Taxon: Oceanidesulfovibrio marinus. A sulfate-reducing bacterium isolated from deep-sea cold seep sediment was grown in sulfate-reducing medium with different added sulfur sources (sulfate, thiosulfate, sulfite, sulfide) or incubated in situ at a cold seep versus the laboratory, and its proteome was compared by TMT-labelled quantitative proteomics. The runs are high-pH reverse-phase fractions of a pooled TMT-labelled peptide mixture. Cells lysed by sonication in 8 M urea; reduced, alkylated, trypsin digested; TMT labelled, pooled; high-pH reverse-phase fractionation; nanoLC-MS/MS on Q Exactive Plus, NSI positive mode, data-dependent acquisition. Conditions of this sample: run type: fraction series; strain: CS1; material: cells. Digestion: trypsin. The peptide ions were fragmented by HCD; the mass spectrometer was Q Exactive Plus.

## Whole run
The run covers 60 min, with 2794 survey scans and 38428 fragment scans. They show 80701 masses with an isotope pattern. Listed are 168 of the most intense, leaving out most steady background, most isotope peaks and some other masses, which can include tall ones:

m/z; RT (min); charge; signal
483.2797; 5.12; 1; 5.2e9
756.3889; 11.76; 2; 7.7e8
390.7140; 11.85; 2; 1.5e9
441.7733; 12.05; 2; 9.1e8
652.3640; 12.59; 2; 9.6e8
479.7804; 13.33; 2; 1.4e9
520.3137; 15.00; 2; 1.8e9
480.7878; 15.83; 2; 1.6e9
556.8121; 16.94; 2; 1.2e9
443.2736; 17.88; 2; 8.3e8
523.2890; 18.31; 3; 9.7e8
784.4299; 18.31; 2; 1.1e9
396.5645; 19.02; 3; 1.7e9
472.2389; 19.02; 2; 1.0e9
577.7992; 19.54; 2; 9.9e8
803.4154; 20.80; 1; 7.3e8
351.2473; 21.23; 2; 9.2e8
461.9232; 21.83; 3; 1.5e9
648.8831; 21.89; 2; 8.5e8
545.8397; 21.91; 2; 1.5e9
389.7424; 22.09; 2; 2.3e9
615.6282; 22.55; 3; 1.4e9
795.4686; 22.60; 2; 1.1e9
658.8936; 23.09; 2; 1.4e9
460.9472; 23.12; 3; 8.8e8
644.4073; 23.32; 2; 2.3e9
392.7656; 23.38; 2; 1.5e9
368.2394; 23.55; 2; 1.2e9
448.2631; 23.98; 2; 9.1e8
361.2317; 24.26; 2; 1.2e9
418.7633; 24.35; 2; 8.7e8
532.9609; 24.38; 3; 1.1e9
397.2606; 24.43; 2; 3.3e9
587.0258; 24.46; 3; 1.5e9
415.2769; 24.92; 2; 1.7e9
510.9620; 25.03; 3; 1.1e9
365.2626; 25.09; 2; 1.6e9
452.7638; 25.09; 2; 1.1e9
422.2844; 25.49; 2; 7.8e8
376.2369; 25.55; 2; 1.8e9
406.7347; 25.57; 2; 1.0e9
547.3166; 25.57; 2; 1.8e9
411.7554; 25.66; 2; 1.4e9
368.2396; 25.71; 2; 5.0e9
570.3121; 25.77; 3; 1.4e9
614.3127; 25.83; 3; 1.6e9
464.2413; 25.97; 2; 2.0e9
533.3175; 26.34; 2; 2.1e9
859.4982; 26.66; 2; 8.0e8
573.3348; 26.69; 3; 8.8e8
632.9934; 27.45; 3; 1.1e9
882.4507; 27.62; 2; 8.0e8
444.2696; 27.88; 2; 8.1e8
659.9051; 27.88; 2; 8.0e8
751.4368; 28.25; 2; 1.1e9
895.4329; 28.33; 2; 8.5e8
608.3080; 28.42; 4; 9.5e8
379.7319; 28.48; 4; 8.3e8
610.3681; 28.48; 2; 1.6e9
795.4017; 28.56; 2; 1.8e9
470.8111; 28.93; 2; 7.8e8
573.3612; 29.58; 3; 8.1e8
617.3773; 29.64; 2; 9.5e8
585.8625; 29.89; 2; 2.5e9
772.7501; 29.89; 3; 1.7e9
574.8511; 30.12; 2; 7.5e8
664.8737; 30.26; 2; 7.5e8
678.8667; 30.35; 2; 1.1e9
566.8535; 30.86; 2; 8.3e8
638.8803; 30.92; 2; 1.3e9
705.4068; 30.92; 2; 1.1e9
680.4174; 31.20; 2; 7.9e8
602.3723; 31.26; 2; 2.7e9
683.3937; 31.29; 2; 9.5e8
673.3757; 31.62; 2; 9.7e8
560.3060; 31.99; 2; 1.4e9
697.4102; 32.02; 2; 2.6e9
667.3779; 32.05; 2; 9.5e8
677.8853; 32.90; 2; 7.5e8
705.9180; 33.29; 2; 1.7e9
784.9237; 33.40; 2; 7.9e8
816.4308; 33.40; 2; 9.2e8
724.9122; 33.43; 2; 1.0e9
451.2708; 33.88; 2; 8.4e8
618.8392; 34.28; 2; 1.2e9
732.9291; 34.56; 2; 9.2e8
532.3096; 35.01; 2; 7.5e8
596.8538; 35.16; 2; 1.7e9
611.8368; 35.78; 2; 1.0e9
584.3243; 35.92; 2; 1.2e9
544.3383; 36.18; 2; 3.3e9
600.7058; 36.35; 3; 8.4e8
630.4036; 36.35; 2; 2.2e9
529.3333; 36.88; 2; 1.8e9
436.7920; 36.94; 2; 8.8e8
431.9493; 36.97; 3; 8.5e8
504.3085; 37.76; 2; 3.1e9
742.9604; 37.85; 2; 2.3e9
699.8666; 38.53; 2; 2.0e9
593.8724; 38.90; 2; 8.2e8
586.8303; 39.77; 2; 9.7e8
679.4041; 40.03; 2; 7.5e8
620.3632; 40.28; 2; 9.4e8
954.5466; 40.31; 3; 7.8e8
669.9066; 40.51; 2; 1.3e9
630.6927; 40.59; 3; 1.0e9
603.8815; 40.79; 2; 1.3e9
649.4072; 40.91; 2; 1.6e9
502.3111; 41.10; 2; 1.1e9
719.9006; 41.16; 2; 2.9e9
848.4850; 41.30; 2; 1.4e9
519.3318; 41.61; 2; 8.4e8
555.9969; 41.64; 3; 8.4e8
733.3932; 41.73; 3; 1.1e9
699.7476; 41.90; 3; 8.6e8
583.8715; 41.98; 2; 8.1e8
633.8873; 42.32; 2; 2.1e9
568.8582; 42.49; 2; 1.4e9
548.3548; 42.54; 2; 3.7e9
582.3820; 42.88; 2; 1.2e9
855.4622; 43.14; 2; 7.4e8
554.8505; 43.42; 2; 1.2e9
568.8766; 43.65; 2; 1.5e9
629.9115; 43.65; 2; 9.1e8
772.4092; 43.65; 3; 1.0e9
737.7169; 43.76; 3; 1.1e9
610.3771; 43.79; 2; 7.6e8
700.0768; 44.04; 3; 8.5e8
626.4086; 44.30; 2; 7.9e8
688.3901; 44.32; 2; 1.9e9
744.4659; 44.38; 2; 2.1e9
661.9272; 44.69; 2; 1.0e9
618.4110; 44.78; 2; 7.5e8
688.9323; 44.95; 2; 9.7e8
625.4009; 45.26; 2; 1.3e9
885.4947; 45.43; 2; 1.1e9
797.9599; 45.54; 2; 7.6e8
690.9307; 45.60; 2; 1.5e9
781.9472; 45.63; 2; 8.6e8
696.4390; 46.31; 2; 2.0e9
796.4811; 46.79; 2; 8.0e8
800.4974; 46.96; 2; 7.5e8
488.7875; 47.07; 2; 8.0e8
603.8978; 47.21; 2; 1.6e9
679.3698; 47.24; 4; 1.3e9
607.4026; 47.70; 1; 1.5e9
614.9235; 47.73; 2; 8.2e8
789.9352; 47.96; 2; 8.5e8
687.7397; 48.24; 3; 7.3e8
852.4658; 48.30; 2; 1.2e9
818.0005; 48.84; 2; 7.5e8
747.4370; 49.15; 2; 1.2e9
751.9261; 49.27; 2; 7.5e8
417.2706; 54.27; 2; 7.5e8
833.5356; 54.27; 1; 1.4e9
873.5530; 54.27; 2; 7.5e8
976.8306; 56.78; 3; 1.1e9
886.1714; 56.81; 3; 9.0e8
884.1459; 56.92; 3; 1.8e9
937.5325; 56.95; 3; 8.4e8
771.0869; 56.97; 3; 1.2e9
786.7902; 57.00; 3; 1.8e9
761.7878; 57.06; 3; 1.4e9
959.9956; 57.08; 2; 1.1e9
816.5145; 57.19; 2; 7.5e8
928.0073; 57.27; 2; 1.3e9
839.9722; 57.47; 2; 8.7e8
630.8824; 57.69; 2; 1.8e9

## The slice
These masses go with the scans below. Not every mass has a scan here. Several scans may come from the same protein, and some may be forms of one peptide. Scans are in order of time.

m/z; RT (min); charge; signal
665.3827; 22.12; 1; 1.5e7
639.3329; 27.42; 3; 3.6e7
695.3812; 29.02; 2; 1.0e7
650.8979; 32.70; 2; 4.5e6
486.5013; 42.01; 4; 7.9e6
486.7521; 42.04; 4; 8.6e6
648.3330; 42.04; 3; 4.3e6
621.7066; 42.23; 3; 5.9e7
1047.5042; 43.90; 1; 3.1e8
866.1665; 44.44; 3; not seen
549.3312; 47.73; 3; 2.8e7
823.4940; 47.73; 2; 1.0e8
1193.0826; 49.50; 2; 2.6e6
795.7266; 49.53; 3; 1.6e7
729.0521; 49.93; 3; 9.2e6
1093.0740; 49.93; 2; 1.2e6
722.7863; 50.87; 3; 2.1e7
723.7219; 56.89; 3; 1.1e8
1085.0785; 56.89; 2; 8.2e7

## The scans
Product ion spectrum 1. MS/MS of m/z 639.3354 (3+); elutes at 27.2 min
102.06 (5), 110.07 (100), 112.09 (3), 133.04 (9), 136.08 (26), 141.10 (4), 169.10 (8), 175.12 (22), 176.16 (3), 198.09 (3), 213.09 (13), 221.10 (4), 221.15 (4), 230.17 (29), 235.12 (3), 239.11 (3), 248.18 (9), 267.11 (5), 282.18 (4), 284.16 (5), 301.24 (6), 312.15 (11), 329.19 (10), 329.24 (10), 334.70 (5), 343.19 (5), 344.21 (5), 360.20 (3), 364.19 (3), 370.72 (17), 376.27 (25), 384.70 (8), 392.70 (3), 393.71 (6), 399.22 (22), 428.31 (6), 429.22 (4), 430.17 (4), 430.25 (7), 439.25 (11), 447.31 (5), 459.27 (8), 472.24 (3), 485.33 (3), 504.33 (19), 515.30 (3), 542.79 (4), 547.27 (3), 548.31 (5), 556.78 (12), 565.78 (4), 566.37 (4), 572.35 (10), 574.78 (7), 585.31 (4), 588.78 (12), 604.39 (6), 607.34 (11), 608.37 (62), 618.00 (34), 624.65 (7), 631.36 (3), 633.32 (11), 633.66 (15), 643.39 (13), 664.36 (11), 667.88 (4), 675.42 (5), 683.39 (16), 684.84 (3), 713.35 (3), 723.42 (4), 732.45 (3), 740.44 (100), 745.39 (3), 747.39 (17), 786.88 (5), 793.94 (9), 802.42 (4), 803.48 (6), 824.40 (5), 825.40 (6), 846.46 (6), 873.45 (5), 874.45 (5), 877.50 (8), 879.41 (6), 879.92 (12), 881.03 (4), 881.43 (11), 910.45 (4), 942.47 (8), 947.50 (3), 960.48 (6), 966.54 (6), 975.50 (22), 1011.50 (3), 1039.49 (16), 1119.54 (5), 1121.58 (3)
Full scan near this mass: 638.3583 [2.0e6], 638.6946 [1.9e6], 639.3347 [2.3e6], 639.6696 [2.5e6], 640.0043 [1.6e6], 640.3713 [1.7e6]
Proposed sequence: [TMT6plex]-VVGM[Oxidation]DYEHPALVNAR
Probability correct: 0.99
Close rivals: none
Fragment matches: imm. E at 102.06, imm. H at 110.07, imm. R-NH3 at 112.09, imm. Y at 136.08, internal PA-CO at 141.10, internal PA at 169.10, y1 at 175.12, cleaved tag at 230.17, internal HP at 235.12, internal EH-CO at 239.11, internal EH at 267.11, internal PAL at 282.18, a1 at 301.24, b1 at 329.24, y3 at 360.20, y7++ at 370.72, b2 at 428.31, internal YEH at 430.17, y8++ at 439.25, y4 at 459.27, b3 at 485.33, y5 at 572.35, y10++ at 585.31, b8++ at 588.78, p-CH4SO+++ at 618.00, p-NH3+++ at 633.66, y6 at 643.39, b5-CH4SO at 683.39, y7-NH3 at 723.42, y7 at 740.44, b5 at 747.39, b6-CH4SO at 846.46, y8 at 877.50, b6 at 910.45, b7-CH4SO at 975.50, a7 at 1011.50, b7 at 1039.49

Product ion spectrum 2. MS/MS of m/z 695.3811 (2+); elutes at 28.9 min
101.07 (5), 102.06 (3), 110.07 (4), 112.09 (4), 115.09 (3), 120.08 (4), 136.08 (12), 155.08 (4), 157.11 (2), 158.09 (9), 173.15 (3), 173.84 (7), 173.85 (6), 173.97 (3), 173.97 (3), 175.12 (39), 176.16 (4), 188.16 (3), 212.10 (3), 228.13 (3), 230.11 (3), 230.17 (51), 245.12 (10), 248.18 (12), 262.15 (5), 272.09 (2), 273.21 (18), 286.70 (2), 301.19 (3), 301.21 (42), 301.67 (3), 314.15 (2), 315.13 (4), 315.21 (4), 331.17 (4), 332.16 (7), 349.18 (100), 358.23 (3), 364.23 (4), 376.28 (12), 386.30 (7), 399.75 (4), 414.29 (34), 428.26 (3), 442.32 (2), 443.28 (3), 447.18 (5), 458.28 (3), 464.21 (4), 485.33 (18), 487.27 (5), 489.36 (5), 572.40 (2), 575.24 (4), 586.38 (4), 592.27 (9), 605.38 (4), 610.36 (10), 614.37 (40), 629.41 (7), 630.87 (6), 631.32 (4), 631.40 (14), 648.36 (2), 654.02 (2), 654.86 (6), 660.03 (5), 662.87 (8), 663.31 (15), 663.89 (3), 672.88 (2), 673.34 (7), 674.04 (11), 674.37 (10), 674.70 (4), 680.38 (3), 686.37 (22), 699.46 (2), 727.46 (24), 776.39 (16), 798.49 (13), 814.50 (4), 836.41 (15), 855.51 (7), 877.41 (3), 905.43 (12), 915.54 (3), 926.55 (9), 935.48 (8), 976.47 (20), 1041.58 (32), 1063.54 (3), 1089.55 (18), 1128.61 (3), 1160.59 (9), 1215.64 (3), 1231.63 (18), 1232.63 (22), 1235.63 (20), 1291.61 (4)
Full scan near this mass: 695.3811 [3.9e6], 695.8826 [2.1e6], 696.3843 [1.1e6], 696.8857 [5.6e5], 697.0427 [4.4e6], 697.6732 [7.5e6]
Proposed sequence: [TMT6plex]-ALAEIAGADSSR
Probability correct: 0.99
Close rivals: none
Fragment matches: imm. E at 102.06, imm. R-NH3 at 112.09, y1-H2O at 157.11, y1-NH3 at 158.09, y1 at 175.12, cleaved tag at 230.17, y2-NH3 at 245.12, y2 at 262.15, a1 at 273.21, b1 at 301.21, internal AGAD at 315.13, y3-H2O at 331.17, y7++ at 332.16, y3 at 349.18, a2 at 386.30, b2 at 414.29, y4-NH3 at 447.18, y4 at 464.21, b3 at 485.33, y6-NH3 at 575.24, a4 at 586.38, y6 at 592.27, b4 at 614.37, y7 at 663.31, p-H2O++ at 686.37, a5 at 699.46, b5 at 727.46, y8 at 776.39, b6 at 798.49, b7 at 855.51, y9 at 905.43, b8 at 926.55, y10 at 976.47, b9 at 1041.58, y11 at 1089.55, b10 at 1128.61, b11 at 1215.64

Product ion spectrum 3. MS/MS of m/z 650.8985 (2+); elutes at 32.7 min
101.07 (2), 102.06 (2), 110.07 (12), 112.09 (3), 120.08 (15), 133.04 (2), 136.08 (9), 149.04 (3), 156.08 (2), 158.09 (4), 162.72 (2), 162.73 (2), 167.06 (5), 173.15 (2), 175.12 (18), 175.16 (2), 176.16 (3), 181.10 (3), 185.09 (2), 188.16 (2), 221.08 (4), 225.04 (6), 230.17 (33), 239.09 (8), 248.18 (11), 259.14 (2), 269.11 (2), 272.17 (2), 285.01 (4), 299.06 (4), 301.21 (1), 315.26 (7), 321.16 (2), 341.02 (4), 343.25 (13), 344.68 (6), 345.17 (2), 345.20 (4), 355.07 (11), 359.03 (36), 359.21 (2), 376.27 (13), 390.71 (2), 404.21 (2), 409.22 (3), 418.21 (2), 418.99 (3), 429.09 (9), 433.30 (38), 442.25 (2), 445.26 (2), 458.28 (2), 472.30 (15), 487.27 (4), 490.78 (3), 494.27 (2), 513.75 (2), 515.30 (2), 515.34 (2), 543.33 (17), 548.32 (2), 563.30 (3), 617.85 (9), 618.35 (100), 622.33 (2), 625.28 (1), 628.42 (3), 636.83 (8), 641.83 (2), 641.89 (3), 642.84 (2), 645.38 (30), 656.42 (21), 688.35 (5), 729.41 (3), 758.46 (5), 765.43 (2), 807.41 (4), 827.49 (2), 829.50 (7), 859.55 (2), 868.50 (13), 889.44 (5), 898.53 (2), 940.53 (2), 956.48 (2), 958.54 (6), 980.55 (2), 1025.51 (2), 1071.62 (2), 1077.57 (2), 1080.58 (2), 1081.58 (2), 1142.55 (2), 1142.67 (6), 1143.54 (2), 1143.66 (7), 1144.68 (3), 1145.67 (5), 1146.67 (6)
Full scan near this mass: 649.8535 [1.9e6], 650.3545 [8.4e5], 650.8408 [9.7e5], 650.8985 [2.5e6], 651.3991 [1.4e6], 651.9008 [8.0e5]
Proposed sequence: [TMT6plex]-IEALPDGK[TMT6plex]
Probability correct: 0.99
Close rivals: none
Fragment matches: imm. E at 102.06, cleaved tag at 230.17, a1 at 315.26, b1 at 343.25, y1 at 376.27, y2 at 433.30, b2 at 472.30, a3 at 515.34, b3 at 543.33, y3 at 548.32, a4 at 628.42, p-H2O++ at 641.89, y4 at 645.38, b4 at 656.42, y5 at 758.46, y6 at 829.50, b6 at 868.50, y7-H2O at 940.53, y7 at 958.54
Another precursor seems to contribute: [TMT6plex]-DLGYEFATR, charge 2, m/z 650.84; its peaks: y1 at 175.12, b2 at 458.28, y4 at 494.27, b3 at 515.30, b5 at 807.41, y8 at 956.48, b7 at 1025.51

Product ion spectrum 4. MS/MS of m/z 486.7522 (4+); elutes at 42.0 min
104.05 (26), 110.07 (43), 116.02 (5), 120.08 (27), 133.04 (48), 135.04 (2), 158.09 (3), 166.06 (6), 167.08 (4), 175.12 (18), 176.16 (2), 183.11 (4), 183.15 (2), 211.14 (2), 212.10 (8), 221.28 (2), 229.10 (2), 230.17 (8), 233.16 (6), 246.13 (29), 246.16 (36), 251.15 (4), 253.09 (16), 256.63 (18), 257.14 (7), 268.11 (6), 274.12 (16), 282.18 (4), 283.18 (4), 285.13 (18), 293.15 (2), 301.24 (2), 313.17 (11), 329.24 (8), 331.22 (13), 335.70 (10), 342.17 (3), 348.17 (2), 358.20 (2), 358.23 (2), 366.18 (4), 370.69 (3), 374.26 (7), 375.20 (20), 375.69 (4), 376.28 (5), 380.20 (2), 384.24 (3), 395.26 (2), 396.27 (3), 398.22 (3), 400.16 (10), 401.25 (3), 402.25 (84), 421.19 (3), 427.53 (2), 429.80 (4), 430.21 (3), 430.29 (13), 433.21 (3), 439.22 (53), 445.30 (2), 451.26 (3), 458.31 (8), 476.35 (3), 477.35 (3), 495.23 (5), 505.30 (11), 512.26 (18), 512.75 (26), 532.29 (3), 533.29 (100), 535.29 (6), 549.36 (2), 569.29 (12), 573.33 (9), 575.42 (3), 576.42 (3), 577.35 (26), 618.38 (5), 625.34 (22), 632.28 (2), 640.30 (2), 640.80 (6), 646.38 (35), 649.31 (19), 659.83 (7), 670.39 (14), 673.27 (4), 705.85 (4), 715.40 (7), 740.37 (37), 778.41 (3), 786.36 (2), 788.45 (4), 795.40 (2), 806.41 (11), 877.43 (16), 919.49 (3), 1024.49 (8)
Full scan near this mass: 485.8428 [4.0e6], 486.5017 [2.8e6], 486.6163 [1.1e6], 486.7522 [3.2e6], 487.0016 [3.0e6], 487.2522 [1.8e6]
Proposed sequence: [TMT6plex]-TAMLC[Carbamidomethyl]LFHDLHEAR selected as M+1
Probability correct: 0.99
Close rivals: none
Fragment matches: imm. M at 104.05, imm. H at 110.07, imm. F at 120.08, imm. C(cam) at 133.04, y1-NH3 at 158.09, y1 at 175.12, cleaved tag at 230.17, internal LC[Carbamidomethyl]-CO at 246.13, y2 at 246.16, internal LH at 251.15, internal HD at 253.09, y4++ at 256.63, internal FH-CO at 257.14, internal LC[Carbamidomethyl] at 274.12, internal FH at 285.13, y7+++ at 293.15, y5++ at 313.17, b1 at 331.22, y8+++ at 342.17, internal HDL at 366.18, y6++ at 370.69, a2 at 374.26, y3 at 375.20, b2-H2O at 384.24, internal LFH at 398.22, internal FHD at 400.16, b2 at 402.25, internal C[Carbamidomethyl]LF at 421.19, y7-H2O++ at 430.21, y10+++ at 433.21, y7++ at 439.22, y4-NH3 at 495.23, a3 at 505.30, y4 at 512.26, y8++ at 512.75, b3 at 533.29, y9++ at 569.29, a4 at 618.38, y5 at 625.34, y10-H2O++ at 640.30, y10-NH3++ at 640.80, b4 at 646.38, y10++ at 649.31, b9++ at 659.83, y11++ at 705.85, y6 at 740.37, a5 at 778.41, b5 at 806.41, y7 at 877.43, b6 at 919.49, y8 at 1024.49

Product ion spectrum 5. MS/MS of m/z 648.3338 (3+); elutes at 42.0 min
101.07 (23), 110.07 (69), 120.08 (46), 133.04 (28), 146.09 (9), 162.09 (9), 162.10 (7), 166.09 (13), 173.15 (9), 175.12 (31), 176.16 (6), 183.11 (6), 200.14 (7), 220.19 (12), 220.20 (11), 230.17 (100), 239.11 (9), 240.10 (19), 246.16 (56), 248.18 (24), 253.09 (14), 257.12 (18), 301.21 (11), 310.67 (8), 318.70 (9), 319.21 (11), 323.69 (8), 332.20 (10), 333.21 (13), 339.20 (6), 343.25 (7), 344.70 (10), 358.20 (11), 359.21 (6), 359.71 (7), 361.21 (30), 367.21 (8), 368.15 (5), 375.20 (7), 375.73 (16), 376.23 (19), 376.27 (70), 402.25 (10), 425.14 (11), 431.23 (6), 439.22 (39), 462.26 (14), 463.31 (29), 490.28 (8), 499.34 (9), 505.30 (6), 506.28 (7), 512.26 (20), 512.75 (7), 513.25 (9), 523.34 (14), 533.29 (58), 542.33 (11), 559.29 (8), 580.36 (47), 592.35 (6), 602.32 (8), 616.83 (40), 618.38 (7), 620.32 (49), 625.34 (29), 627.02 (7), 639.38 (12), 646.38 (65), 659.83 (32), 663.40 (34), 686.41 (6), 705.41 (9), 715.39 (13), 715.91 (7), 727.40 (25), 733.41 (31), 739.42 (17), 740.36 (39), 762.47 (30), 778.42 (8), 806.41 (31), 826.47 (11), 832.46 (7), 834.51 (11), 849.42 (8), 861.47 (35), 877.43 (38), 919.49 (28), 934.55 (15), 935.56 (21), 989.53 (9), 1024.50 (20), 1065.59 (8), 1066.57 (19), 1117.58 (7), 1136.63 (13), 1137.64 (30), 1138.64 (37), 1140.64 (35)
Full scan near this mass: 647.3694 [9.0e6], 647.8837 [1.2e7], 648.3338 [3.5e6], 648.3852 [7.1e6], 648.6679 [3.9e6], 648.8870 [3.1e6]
Proposed sequence: [TMT6plex]-TAMLC[Carbamidomethyl]LFHDLHEAR
Probability correct: 0.99
Close rivals: none
Fragment matches: imm. H at 110.07, imm. F at 120.08, imm. C(cam) at 133.04, y1 at 175.12, cleaved tag at 230.17, y2 at 246.16, y3 at 375.20, b2 at 402.25, y7++ at 439.22, a3 at 505.30, y4 at 512.26, y8++ at 512.75, y8++ isotope at 513.25, b3 at 533.29, b8++ at 602.32, a4 at 618.38, y5 at 625.34, b4 at 646.38, b9++ at 659.83, y6 at 740.36, a5 at 778.42, b5 at 806.41, b12++ at 849.42, y7 at 877.43, b6 at 919.49, y8 at 1024.50, b7 at 1066.57

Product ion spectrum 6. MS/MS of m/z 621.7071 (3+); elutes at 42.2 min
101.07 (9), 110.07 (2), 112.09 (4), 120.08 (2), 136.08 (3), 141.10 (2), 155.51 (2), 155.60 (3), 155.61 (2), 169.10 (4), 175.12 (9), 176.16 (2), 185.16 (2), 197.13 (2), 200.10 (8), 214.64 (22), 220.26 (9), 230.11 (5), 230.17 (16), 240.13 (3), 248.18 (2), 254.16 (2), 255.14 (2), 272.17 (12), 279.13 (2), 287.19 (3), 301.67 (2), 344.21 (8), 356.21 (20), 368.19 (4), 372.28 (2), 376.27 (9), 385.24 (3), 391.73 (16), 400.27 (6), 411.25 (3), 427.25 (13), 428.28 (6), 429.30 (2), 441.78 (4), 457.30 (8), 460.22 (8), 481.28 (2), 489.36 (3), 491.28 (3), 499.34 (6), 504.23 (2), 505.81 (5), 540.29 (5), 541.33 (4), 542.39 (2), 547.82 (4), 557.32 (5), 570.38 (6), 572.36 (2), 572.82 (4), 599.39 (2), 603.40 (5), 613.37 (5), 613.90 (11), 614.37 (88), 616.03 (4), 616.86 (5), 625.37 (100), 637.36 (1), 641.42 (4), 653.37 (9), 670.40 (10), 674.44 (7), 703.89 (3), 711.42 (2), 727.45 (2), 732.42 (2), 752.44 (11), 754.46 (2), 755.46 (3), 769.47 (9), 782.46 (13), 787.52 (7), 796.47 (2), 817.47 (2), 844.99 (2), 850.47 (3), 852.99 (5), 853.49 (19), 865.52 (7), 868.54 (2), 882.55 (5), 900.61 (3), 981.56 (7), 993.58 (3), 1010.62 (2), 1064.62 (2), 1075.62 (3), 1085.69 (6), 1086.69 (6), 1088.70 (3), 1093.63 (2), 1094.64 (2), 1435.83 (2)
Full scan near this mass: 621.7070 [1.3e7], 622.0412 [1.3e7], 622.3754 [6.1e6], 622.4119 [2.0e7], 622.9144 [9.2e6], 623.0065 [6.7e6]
Proposed sequence: [TMT6plex]-GLVDPAAQLVLERPR
Probability correct: 0.99
Close rivals: none
Fragment matches: imm. Q at 101.07, imm. R-NH3 at 112.09, internal PA-CO at 141.10, internal PA at 169.10, y1 at 175.12, internal AQ at 200.10, y3++ at 214.64, cleaved tag at 230.17, internal PAA at 240.13, y2-H2O at 254.16, y2-NH3 at 255.14, y2 at 272.17, b1 at 287.19, internal PAAQ at 368.19, a2 at 372.28, y6++ at 385.24, b2 at 400.27, y3-NH3 at 411.25, y3 at 428.28, y7++ at 441.78, internal PAAQL at 481.28, b3 at 499.34, y8++ at 505.81, y4-NH3 at 540.29, y9++ at 541.33, y4 at 557.32, b4 at 614.37, p-NH3+++ at 616.03, y11-NH3++ at 616.86, y11++ at 625.37, y5-NH3 at 653.37, y5 at 670.40, b5 at 711.42, y13++ at 732.42, y6-NH3 at 752.44, a6 at 754.46, y6 at 769.47, b6 at 782.46, b13++ at 796.47, b14++ at 844.99, b7 at 853.49, y7-NH3 at 865.52, y7 at 882.55, b8 at 981.56, y8-NH3 at 993.58, y8 at 1010.62, y9-NH3 at 1064.62, b9 at 1094.64, b12 at 1435.83

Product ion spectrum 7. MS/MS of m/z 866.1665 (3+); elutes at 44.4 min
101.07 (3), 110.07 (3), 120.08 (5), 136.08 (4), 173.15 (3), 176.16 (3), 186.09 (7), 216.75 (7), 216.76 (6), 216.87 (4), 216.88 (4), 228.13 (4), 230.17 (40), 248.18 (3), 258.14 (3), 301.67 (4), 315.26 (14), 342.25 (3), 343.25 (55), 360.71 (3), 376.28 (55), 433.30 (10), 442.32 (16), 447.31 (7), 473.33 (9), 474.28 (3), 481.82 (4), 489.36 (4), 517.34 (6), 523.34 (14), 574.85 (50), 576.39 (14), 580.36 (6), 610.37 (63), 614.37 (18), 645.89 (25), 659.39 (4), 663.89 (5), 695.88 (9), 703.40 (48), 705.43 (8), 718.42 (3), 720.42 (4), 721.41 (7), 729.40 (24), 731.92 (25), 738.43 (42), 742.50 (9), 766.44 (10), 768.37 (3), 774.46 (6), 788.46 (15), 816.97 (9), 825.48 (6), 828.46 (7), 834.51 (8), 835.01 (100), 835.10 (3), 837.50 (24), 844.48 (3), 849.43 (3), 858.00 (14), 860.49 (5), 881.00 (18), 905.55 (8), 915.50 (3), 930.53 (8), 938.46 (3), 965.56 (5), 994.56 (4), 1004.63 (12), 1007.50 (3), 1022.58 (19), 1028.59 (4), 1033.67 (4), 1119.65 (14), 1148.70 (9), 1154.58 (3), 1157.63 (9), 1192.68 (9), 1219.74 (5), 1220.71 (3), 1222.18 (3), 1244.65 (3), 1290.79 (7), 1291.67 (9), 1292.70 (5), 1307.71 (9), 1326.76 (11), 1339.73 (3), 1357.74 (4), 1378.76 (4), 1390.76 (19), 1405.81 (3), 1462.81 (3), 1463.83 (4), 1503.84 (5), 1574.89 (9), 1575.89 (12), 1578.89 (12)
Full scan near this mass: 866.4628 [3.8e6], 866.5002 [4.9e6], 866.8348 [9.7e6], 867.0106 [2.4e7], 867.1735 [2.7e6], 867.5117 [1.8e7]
Proposed sequence: [TMT6plex]-PRPGVLLADAANGIGQVQSFK[TMT6plex]
Probability correct: 0.90
Close rivals: none
Fragment matches: imm. Q at 101.07, imm. F at 120.08, internal GIG at 228.13, cleaved tag at 230.17, y4-H2O++ at 360.71, y1 at 376.28, y6-H2O++ at 474.28, b7++ at 481.82, b8++ at 517.34, y2 at 523.34, b9++ at 574.85, y3 at 610.37, b11++ at 645.89, y4-H2O at 720.42, y4-NH3 at 721.41, y4 at 738.43, y5 at 837.50, p-NH3+++ at 860.49, y6 at 965.56, y7 at 1022.58, b19-H2O++ at 1028.59, b8 at 1033.67, b9 at 1148.70, y9 at 1192.68, b10 at 1219.74

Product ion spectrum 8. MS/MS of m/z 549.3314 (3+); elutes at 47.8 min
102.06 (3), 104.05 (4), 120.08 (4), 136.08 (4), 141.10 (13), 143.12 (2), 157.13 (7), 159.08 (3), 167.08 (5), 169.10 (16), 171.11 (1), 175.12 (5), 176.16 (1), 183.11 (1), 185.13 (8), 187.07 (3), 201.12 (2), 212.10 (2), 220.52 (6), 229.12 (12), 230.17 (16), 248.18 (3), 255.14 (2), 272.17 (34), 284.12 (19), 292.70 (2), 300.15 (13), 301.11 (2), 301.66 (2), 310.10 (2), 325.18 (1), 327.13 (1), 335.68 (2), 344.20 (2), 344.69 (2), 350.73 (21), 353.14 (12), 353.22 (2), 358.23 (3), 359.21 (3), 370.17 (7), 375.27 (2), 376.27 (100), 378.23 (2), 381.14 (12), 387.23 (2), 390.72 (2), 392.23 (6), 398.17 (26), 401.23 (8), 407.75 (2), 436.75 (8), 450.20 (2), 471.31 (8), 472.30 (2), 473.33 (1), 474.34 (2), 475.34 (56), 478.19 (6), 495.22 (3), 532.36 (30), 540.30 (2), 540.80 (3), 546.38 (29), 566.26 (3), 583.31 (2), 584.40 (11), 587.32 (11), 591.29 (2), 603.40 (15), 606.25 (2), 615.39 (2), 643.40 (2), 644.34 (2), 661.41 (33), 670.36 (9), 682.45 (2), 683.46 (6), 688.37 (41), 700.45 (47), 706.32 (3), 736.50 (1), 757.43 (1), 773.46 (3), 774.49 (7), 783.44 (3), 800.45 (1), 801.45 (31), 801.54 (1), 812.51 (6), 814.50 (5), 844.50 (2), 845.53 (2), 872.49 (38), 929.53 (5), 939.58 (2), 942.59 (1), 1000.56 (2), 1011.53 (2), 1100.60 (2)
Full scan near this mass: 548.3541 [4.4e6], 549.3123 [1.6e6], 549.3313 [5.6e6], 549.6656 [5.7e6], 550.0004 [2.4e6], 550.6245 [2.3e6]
Proposed sequence: [TMT6plex]-ELDTLALDAVK[TMT6plex]
Probability correct: 0.99
Close rivals: none
Fragment matches: imm. E at 102.06, internal AV-CO at 143.12, internal LA-CO at 157.13, internal DA-CO at 159.08, internal AV at 171.11, internal LA at 185.13, internal DA at 187.07, internal LD-CO at 201.12, internal LD at 229.12, cleaved tag at 230.17, internal ALD at 300.15, b1 at 359.21, y1 at 376.27, b2 at 472.30, y2 at 475.34, y3 at 546.38, b3 at 587.32, y4-H2O at 643.40, y4 at 661.41, b4-H2O at 670.36, b4 at 688.37, a5 at 773.46, y5 at 774.49, b5-H2O at 783.44, b5 at 801.45, a6 at 844.50, y6 at 845.53, b6 at 872.49, b8 at 1100.60

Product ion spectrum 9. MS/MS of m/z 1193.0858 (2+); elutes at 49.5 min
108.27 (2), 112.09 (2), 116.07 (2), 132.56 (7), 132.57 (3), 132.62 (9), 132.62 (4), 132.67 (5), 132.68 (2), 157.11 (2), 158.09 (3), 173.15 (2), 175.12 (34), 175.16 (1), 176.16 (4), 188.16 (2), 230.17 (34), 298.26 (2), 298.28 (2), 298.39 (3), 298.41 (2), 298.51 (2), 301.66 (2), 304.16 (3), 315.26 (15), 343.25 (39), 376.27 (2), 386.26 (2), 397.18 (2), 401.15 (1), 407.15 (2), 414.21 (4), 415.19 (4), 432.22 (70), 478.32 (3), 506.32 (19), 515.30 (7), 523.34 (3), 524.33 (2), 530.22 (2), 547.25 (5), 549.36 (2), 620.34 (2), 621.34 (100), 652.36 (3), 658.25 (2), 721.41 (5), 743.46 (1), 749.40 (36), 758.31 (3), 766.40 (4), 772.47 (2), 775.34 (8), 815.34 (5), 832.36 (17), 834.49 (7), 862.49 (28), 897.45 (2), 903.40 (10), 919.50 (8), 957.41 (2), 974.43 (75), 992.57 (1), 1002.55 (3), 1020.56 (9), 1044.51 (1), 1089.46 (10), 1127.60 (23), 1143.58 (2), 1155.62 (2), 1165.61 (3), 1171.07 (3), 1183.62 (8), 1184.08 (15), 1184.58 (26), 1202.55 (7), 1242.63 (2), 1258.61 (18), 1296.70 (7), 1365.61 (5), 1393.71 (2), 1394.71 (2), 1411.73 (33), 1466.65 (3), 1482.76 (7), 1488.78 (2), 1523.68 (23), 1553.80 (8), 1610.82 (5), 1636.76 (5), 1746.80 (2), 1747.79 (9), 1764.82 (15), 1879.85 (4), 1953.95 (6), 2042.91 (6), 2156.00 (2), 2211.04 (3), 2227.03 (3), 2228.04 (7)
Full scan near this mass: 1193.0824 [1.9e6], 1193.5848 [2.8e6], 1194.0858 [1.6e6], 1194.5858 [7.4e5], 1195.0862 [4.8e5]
Proposed sequence: [TMT6plex]-LYDQIGTYLDAAGPMDQER
Probability correct: 0.99
Close rivals: none
Fragment matches: imm. R-NH3 at 112.09, y1-H2O at 157.11, y1-NH3 at 158.09, y1 at 175.12, cleaved tag at 230.17, y2 at 304.16, a1 at 315.26, b1 at 343.25, internal GPMD at 401.15, internal YDQ at 407.15, y3-H2O at 414.21, y3-NH3 at 415.19, y3 at 432.22, a2 at 478.32, b2 at 506.32, y4-NH3 at 530.22, y4 at 547.25, b3 at 621.34, a4 at 721.41, b4 at 749.40, y6-NH3 at 758.31, y6 at 775.34, y7-NH3 at 815.34, y7 at 832.36, a5 at 834.49, b5 at 862.49, y8 at 903.40, b6 at 919.50, y9-NH3 at 957.41, y9 at 974.43, b7-H2O at 1002.55, b7 at 1020.56, y10 at 1089.46, a8 at 1155.62, b8-H2O at 1165.61, b8 at 1183.62, p-H2O++ at 1184.08, p-H2O++ isotope at 1184.58, y11 at 1202.55, b9 at 1296.70, y12 at 1365.61, b10-H2O at 1393.71, b10-NH3 at 1394.71, b10 at 1411.73, y13 at 1466.65, b11 at 1482.76, y14 at 1523.68, b12 at 1553.80, b13 at 1610.82, y15 at 1636.76, y16-H2O at 1746.80, y16-NH3 at 1747.79, y16 at 1764.82, y17 at 1879.85, b16 at 1953.95, y18 at 2042.91, b18 at 2211.04

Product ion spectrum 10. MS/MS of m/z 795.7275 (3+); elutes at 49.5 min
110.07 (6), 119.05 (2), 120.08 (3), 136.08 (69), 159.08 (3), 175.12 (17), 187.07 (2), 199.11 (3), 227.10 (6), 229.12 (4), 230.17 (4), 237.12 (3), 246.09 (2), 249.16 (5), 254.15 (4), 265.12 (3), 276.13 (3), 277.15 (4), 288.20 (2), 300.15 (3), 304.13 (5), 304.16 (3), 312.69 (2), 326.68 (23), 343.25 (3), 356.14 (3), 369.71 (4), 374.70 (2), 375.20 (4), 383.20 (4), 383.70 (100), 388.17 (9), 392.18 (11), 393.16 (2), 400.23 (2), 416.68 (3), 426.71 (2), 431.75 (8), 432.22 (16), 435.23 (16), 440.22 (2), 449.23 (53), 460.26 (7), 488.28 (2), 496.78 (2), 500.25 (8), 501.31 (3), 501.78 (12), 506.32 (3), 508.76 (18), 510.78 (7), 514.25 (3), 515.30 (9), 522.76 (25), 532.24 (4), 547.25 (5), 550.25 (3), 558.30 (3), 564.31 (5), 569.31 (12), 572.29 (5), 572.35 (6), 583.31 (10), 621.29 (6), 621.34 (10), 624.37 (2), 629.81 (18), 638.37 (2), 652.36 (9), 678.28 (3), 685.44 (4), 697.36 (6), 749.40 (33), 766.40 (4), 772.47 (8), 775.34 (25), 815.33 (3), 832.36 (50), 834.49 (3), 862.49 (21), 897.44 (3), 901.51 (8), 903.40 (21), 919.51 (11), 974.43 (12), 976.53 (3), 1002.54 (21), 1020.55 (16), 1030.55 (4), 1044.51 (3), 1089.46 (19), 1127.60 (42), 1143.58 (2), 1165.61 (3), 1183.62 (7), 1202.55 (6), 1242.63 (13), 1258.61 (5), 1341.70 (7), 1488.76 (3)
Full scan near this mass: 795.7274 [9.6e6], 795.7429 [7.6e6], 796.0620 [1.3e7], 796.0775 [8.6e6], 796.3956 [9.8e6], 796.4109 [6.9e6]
Same neutral mass as scan 9, in a different charge state and at about the same time. Recurring here: scan 9's y3, y4, y6, y7, y8, y9, y10 and y11.
Proposed sequence: [TMT6plex]-LYDQIGTYLDAAGPMDQER
Probability correct: 0.99
Close rivals: none
Fragment matches: imm. Y at 136.08, internal GT at 159.08, y1 at 175.12, internal DA at 187.07, internal LD at 229.12, cleaved tag at 230.17, internal TY-CO at 237.12, internal YL-CO at 249.16, internal TY at 265.12, internal YL at 277.15, internal LDA at 300.15, y2 at 304.16, b1 at 343.25, y6++ at 388.17, internal YLD at 392.18, y7++ at 416.68, y3 at 432.22, b2 at 506.32, y4 at 547.25, b3 at 621.34, y5 at 678.28, b4 at 749.40, y6 at 775.34, y7-NH3 at 815.33, y7 at 832.36, a5 at 834.49, b5 at 862.49, y8 at 903.40, b6 at 919.51, y9 at 974.43, b7-H2O at 1002.54, b7 at 1020.55, y10 at 1089.46, b8-H2O at 1165.61, b8 at 1183.62, y11 at 1202.55

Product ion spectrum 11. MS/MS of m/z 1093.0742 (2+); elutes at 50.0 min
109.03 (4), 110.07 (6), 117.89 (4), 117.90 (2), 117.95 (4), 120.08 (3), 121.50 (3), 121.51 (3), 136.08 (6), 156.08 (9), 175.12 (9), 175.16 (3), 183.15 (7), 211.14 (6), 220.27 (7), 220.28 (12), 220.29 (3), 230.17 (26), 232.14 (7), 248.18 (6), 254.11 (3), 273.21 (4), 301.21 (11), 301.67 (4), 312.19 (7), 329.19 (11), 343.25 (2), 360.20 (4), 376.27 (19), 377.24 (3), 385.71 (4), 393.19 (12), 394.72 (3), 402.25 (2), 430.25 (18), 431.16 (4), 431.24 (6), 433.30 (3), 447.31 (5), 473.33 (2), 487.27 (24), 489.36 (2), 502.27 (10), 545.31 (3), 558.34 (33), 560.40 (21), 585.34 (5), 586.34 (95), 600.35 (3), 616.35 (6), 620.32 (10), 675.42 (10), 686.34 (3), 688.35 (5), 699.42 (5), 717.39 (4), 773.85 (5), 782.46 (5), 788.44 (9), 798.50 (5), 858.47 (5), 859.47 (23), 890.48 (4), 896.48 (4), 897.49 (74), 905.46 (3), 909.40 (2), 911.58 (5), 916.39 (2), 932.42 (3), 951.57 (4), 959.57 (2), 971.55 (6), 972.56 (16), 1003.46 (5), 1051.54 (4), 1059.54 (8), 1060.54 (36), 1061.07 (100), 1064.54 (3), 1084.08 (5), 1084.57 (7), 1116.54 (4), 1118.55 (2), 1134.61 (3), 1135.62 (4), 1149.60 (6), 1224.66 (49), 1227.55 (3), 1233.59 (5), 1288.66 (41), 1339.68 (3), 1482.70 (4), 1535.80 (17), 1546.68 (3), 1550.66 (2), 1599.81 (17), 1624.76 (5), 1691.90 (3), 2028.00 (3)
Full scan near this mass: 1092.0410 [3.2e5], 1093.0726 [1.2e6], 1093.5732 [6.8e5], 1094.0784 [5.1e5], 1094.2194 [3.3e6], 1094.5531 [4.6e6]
Proposed sequence: [TMT6plex]-AEGVPVDPGVIATLEDM[Oxidation]AR
Probability correct: 0.99
Close rivals: none
Fragment matches: y1 at 175.12, cleaved tag at 230.17, a1 at 273.21, b1 at 301.21, y3-CH4SO at 329.19, y3 at 393.19, a2 at 402.25, b2 at 430.25, b3 at 487.27, a4 at 558.34, b4 at 586.34, b6 at 782.46, b7 at 897.49, p-CH4SO++ at 1061.07, y12-CH4SO at 1224.66, y12 at 1288.66, y13-CH4SO at 1339.68, y15-CH4SO at 1535.80, y15 at 1599.81, y17-CH4SO at 1691.90

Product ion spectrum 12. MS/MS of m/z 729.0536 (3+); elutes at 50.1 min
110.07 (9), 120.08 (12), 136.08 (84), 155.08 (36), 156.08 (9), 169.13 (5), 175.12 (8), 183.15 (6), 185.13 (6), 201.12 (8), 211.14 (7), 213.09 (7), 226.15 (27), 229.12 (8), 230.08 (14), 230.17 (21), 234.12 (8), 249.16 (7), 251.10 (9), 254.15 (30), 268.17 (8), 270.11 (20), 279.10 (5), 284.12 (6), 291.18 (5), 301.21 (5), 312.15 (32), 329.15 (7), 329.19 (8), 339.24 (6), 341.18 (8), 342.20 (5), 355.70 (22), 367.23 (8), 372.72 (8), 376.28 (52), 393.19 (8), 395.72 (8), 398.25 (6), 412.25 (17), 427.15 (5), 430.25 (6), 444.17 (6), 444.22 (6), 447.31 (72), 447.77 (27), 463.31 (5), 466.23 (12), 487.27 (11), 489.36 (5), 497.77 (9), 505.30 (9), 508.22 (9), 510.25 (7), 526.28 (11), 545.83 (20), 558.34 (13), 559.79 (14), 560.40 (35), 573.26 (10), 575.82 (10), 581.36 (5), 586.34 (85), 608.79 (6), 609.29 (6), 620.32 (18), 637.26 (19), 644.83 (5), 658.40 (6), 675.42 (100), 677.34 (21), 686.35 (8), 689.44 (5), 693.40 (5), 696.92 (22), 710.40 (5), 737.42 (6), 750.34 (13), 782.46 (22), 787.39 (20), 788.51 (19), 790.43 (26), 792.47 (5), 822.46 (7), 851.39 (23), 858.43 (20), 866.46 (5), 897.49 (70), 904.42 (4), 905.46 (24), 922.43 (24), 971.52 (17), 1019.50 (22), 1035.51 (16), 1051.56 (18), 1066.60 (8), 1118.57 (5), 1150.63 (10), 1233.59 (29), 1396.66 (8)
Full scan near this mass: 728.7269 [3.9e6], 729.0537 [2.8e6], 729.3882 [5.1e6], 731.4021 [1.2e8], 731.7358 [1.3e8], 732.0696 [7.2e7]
Same neutral mass as scan 11, in a different charge state and at about the same time. Shared peaks include scan 11's b1, b2, b3, b4, b6, b7, y1 and y3.
Proposed sequence: [TMT6plex]-AEGVPVDPGVIATLEDM[Oxidation]AR
Probability correct: 0.99
Close rivals: none
Fragment matches: y1 at 175.12, cleaved tag at 230.17, internal GVP at 254.15, internal DPG at 270.11, b1 at 301.21, internal PVD at 312.15, y3-CH4SO at 329.19, internal PGVI at 367.23, y3 at 393.19, b2 at 430.25, y4-CH4SO at 444.22, internal PVDPG at 466.23, b3 at 487.27, y4 at 508.22, a4 at 558.34, y5-CH4SO at 573.26, b4 at 586.34, y5 at 637.26, y12++ at 644.83, y6-CH4SO at 686.35, y6 at 750.34, b6 at 782.46, y7-CH4SO at 787.39, y7 at 851.39, y8-CH4SO at 858.43, b7 at 897.49, y8-H2O at 904.42, y8 at 922.43, y9-CH4SO at 971.52, y9 at 1035.51, b9 at 1051.56, b10 at 1150.63
Another precursor seems to contribute: [TMT6plex]-GFGFVEMDDAGAAEAIK[TMT6plex], charge 3, m/z 729.38; its peaks: y1 at 376.28, y2 at 489.36, y3 at 560.40, y4 at 689.44, b5 at 737.42, b6 at 866.46

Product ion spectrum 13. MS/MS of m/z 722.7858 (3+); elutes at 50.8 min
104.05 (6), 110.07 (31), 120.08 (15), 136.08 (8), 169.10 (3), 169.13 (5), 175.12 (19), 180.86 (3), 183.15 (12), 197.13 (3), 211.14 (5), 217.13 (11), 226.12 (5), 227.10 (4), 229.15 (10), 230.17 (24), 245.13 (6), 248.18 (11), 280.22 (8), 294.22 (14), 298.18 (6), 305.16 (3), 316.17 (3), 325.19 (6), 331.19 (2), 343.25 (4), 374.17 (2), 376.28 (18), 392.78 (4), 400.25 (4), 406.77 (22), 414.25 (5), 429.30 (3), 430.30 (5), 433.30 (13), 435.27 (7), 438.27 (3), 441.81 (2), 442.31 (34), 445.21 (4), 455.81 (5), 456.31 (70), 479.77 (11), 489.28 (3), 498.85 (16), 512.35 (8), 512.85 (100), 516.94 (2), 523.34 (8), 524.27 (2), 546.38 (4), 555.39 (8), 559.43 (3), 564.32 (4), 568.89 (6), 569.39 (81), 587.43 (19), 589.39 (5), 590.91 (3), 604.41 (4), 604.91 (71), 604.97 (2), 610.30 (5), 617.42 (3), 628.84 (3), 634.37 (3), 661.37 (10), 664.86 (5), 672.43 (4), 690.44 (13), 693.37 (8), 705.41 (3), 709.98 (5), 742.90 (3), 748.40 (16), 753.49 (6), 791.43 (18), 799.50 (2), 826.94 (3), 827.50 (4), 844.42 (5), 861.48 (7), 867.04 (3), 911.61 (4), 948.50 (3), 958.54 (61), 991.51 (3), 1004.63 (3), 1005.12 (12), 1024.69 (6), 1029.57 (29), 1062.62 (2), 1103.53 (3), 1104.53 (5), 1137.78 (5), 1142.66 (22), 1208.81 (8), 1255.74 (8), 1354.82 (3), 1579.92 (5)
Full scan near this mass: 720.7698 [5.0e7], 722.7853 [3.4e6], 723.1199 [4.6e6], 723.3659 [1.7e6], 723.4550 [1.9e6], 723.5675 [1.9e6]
Proposed sequence: [TMT6plex]-K[TMT6plex]PQVIIAPISPEIFR
Probability correct: 0.99
Close rivals: none
Fragment matches: imm. F at 120.08, internal AP at 169.10, y1 at 175.12, internal PI-CO at 183.15, internal PI at 211.14, internal PQ at 226.12, internal PE at 227.10, cleaved tag at 230.17, b1++ at 294.22, internal PIS at 298.18, y2-NH3 at 305.16, internal PQV at 325.19, y5++ at 331.19, b3++ at 406.77, y3 at 435.27, internal PQVI at 438.27, b4++ at 456.31, y8++ at 479.77, b5++ at 512.85, internal PISPE at 524.27, a1 at 559.43, b6++ at 569.39, b1 at 587.43, b7++ at 604.91, y5 at 661.37, b9++ at 709.98, y6 at 748.40, b10++ at 753.49, y7 at 861.48, b4 at 911.61, y8 at 958.54, b5 at 1024.69, y9 at 1029.57, b6 at 1137.78, y10 at 1142.66, b7 at 1208.81, y11 at 1255.74, y12 at 1354.82, y14 at 1579.92

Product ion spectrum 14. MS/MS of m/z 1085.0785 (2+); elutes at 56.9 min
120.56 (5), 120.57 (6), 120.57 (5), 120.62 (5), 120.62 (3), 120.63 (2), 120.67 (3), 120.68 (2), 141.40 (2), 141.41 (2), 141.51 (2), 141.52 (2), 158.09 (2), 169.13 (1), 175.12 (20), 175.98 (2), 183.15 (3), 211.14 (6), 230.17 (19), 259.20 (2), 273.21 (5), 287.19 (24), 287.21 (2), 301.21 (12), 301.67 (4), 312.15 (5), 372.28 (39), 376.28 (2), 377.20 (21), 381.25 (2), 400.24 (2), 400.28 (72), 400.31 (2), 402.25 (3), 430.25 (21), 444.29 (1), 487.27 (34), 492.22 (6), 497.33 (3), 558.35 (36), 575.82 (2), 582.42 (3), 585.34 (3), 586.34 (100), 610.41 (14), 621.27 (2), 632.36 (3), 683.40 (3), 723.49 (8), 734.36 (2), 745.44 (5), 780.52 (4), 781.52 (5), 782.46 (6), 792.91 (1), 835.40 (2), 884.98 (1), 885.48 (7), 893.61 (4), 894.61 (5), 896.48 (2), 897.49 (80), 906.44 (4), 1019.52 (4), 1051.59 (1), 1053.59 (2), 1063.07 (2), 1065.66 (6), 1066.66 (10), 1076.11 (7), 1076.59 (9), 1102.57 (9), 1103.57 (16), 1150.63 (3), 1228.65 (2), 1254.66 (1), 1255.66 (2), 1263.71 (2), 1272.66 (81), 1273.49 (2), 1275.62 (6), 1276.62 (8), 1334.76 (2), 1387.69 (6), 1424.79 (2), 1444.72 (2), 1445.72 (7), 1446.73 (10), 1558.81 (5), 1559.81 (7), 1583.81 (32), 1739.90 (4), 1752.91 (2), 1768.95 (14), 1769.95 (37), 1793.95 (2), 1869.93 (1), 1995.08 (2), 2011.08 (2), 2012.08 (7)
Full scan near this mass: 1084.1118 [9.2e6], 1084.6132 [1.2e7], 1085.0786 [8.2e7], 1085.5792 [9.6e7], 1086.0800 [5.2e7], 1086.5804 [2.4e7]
Relative to scan 11, this peptide measures about 15.99 Da lighter. Recurring here: scan 11's b1, b2, b3, b4, b6, b7 and y1. Moved by the same mass: that scan's y3 to 377.20, y12 to 1272.66, y15 to 1583.81.
Proposed sequence: [TMT6plex]-AEGVPVDPGVIATLEDMAR
Probability correct: 0.99
Close rivals: none
Fragment matches: y1-NH3 at 158.09, y1 at 175.12, cleaved tag at 230.17, a1 at 273.21, b1 at 301.21, internal PVD at 312.15, y3 at 377.20, a2 at 402.25, b2 at 430.25, b3 at 487.27, y4 at 492.22, a4 at 558.35, b4 at 586.34, y5 at 621.27, b5 at 683.40, y6 at 734.36, b6 at 782.46, y7 at 835.40, b7 at 897.49, y8 at 906.44, y9 at 1019.52, b10 at 1150.63, y12-H2O at 1254.66, y12-H2O isotope at 1255.66, b11 at 1263.71, y12 at 1272.66, b12 at 1334.76, y13 at 1387.69, y15 at 1583.81, y17 at 1739.90

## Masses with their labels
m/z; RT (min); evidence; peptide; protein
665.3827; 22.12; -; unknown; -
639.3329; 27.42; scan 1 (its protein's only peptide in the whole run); [TMT6plex]-VVGM[Oxidation]DYEHPALVNAR; Methyltransferase (A0A6P1ZHY2) (rests on one peptide)
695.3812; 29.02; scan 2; [TMT6plex]-ALAEIAGADSSR; 5'-deoxynucleotidase (A0A6P1ZMX5)
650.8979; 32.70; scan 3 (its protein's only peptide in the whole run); [TMT6plex]-IEALPDGK[TMT6plex]; DEAD/DEAH box helicase (A0ABX6NMK5) (rests on one peptide)
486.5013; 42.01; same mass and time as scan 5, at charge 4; [TMT6plex]-TAMLC[Carbamidomethyl]LFHDLHEAR; 5'-deoxynucleotidase (A0A6P1ZMX5)
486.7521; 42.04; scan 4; [TMT6plex]-TAMLC[Carbamidomethyl]LFHDLHEAR selected as M+1; 5'-deoxynucleotidase (A0A6P1ZMX5)
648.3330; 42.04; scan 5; [TMT6plex]-TAMLC[Carbamidomethyl]LFHDLHEAR; 5'-deoxynucleotidase (A0A6P1ZMX5)
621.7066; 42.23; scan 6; [TMT6plex]-GLVDPAAQLVLERPR; Ldh family oxidoreductase (A0A6P1ZEJ5)
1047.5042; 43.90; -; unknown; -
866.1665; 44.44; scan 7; [TMT6plex]-PRPGVLLADAANGIGQVQSFK[TMT6plex]; Ldh family oxidoreductase (A0A6P1ZEJ5)
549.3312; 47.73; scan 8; [TMT6plex]-ELDTLALDAVK[TMT6plex]; amrB
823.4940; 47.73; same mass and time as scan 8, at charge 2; [TMT6plex]-ELDTLALDAVK[TMT6plex]; amrB
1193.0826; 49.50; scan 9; [TMT6plex]-LYDQIGTYLDAAGPMDQER; amrB
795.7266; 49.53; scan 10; [TMT6plex]-LYDQIGTYLDAAGPMDQER; amrB
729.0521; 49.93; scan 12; [TMT6plex]-AEGVPVDPGVIATLEDM[Oxidation]AR; Ldh family oxidoreductase (A0A6P1ZEJ5)
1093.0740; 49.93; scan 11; [TMT6plex]-AEGVPVDPGVIATLEDM[Oxidation]AR; Ldh family oxidoreductase (A0A6P1ZEJ5)
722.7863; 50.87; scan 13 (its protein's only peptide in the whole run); [TMT6plex]-K[TMT6plex]PQVIIAPISPEIFR; OmpA family protein (A0ABX6NB38) (rests on one peptide)
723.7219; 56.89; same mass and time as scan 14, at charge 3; [TMT6plex]-AEGVPVDPGVIATLEDMAR; Ldh family oxidoreductase (A0A6P1ZEJ5)
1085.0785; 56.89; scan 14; [TMT6plex]-AEGVPVDPGVIATLEDMAR; Ldh family oxidoreductase (A0A6P1ZEJ5)

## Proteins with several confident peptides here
- Scans 2, 4 and 5: 2 peptides of 5'-deoxynucleotidase (DQK91_00185, A0A6P1ZMX5). These scans cover residues 59-84 of its 208 residues.
- Scans 6, 7, 11, 12 and 14: 3 peptides of Ldh family oxidoreductase (DQK91_15650, A0A6P1ZEJ5). These scans cover residues 64-97 and 325-343 of its 355 residues.
- Scans 8, 9 and 10: 2 peptides of MEMO1 family protein DQK91_09800 (amrB, A0A6P1ZI51). These scans cover residues 19-37 and 197-207 of its 273 residues.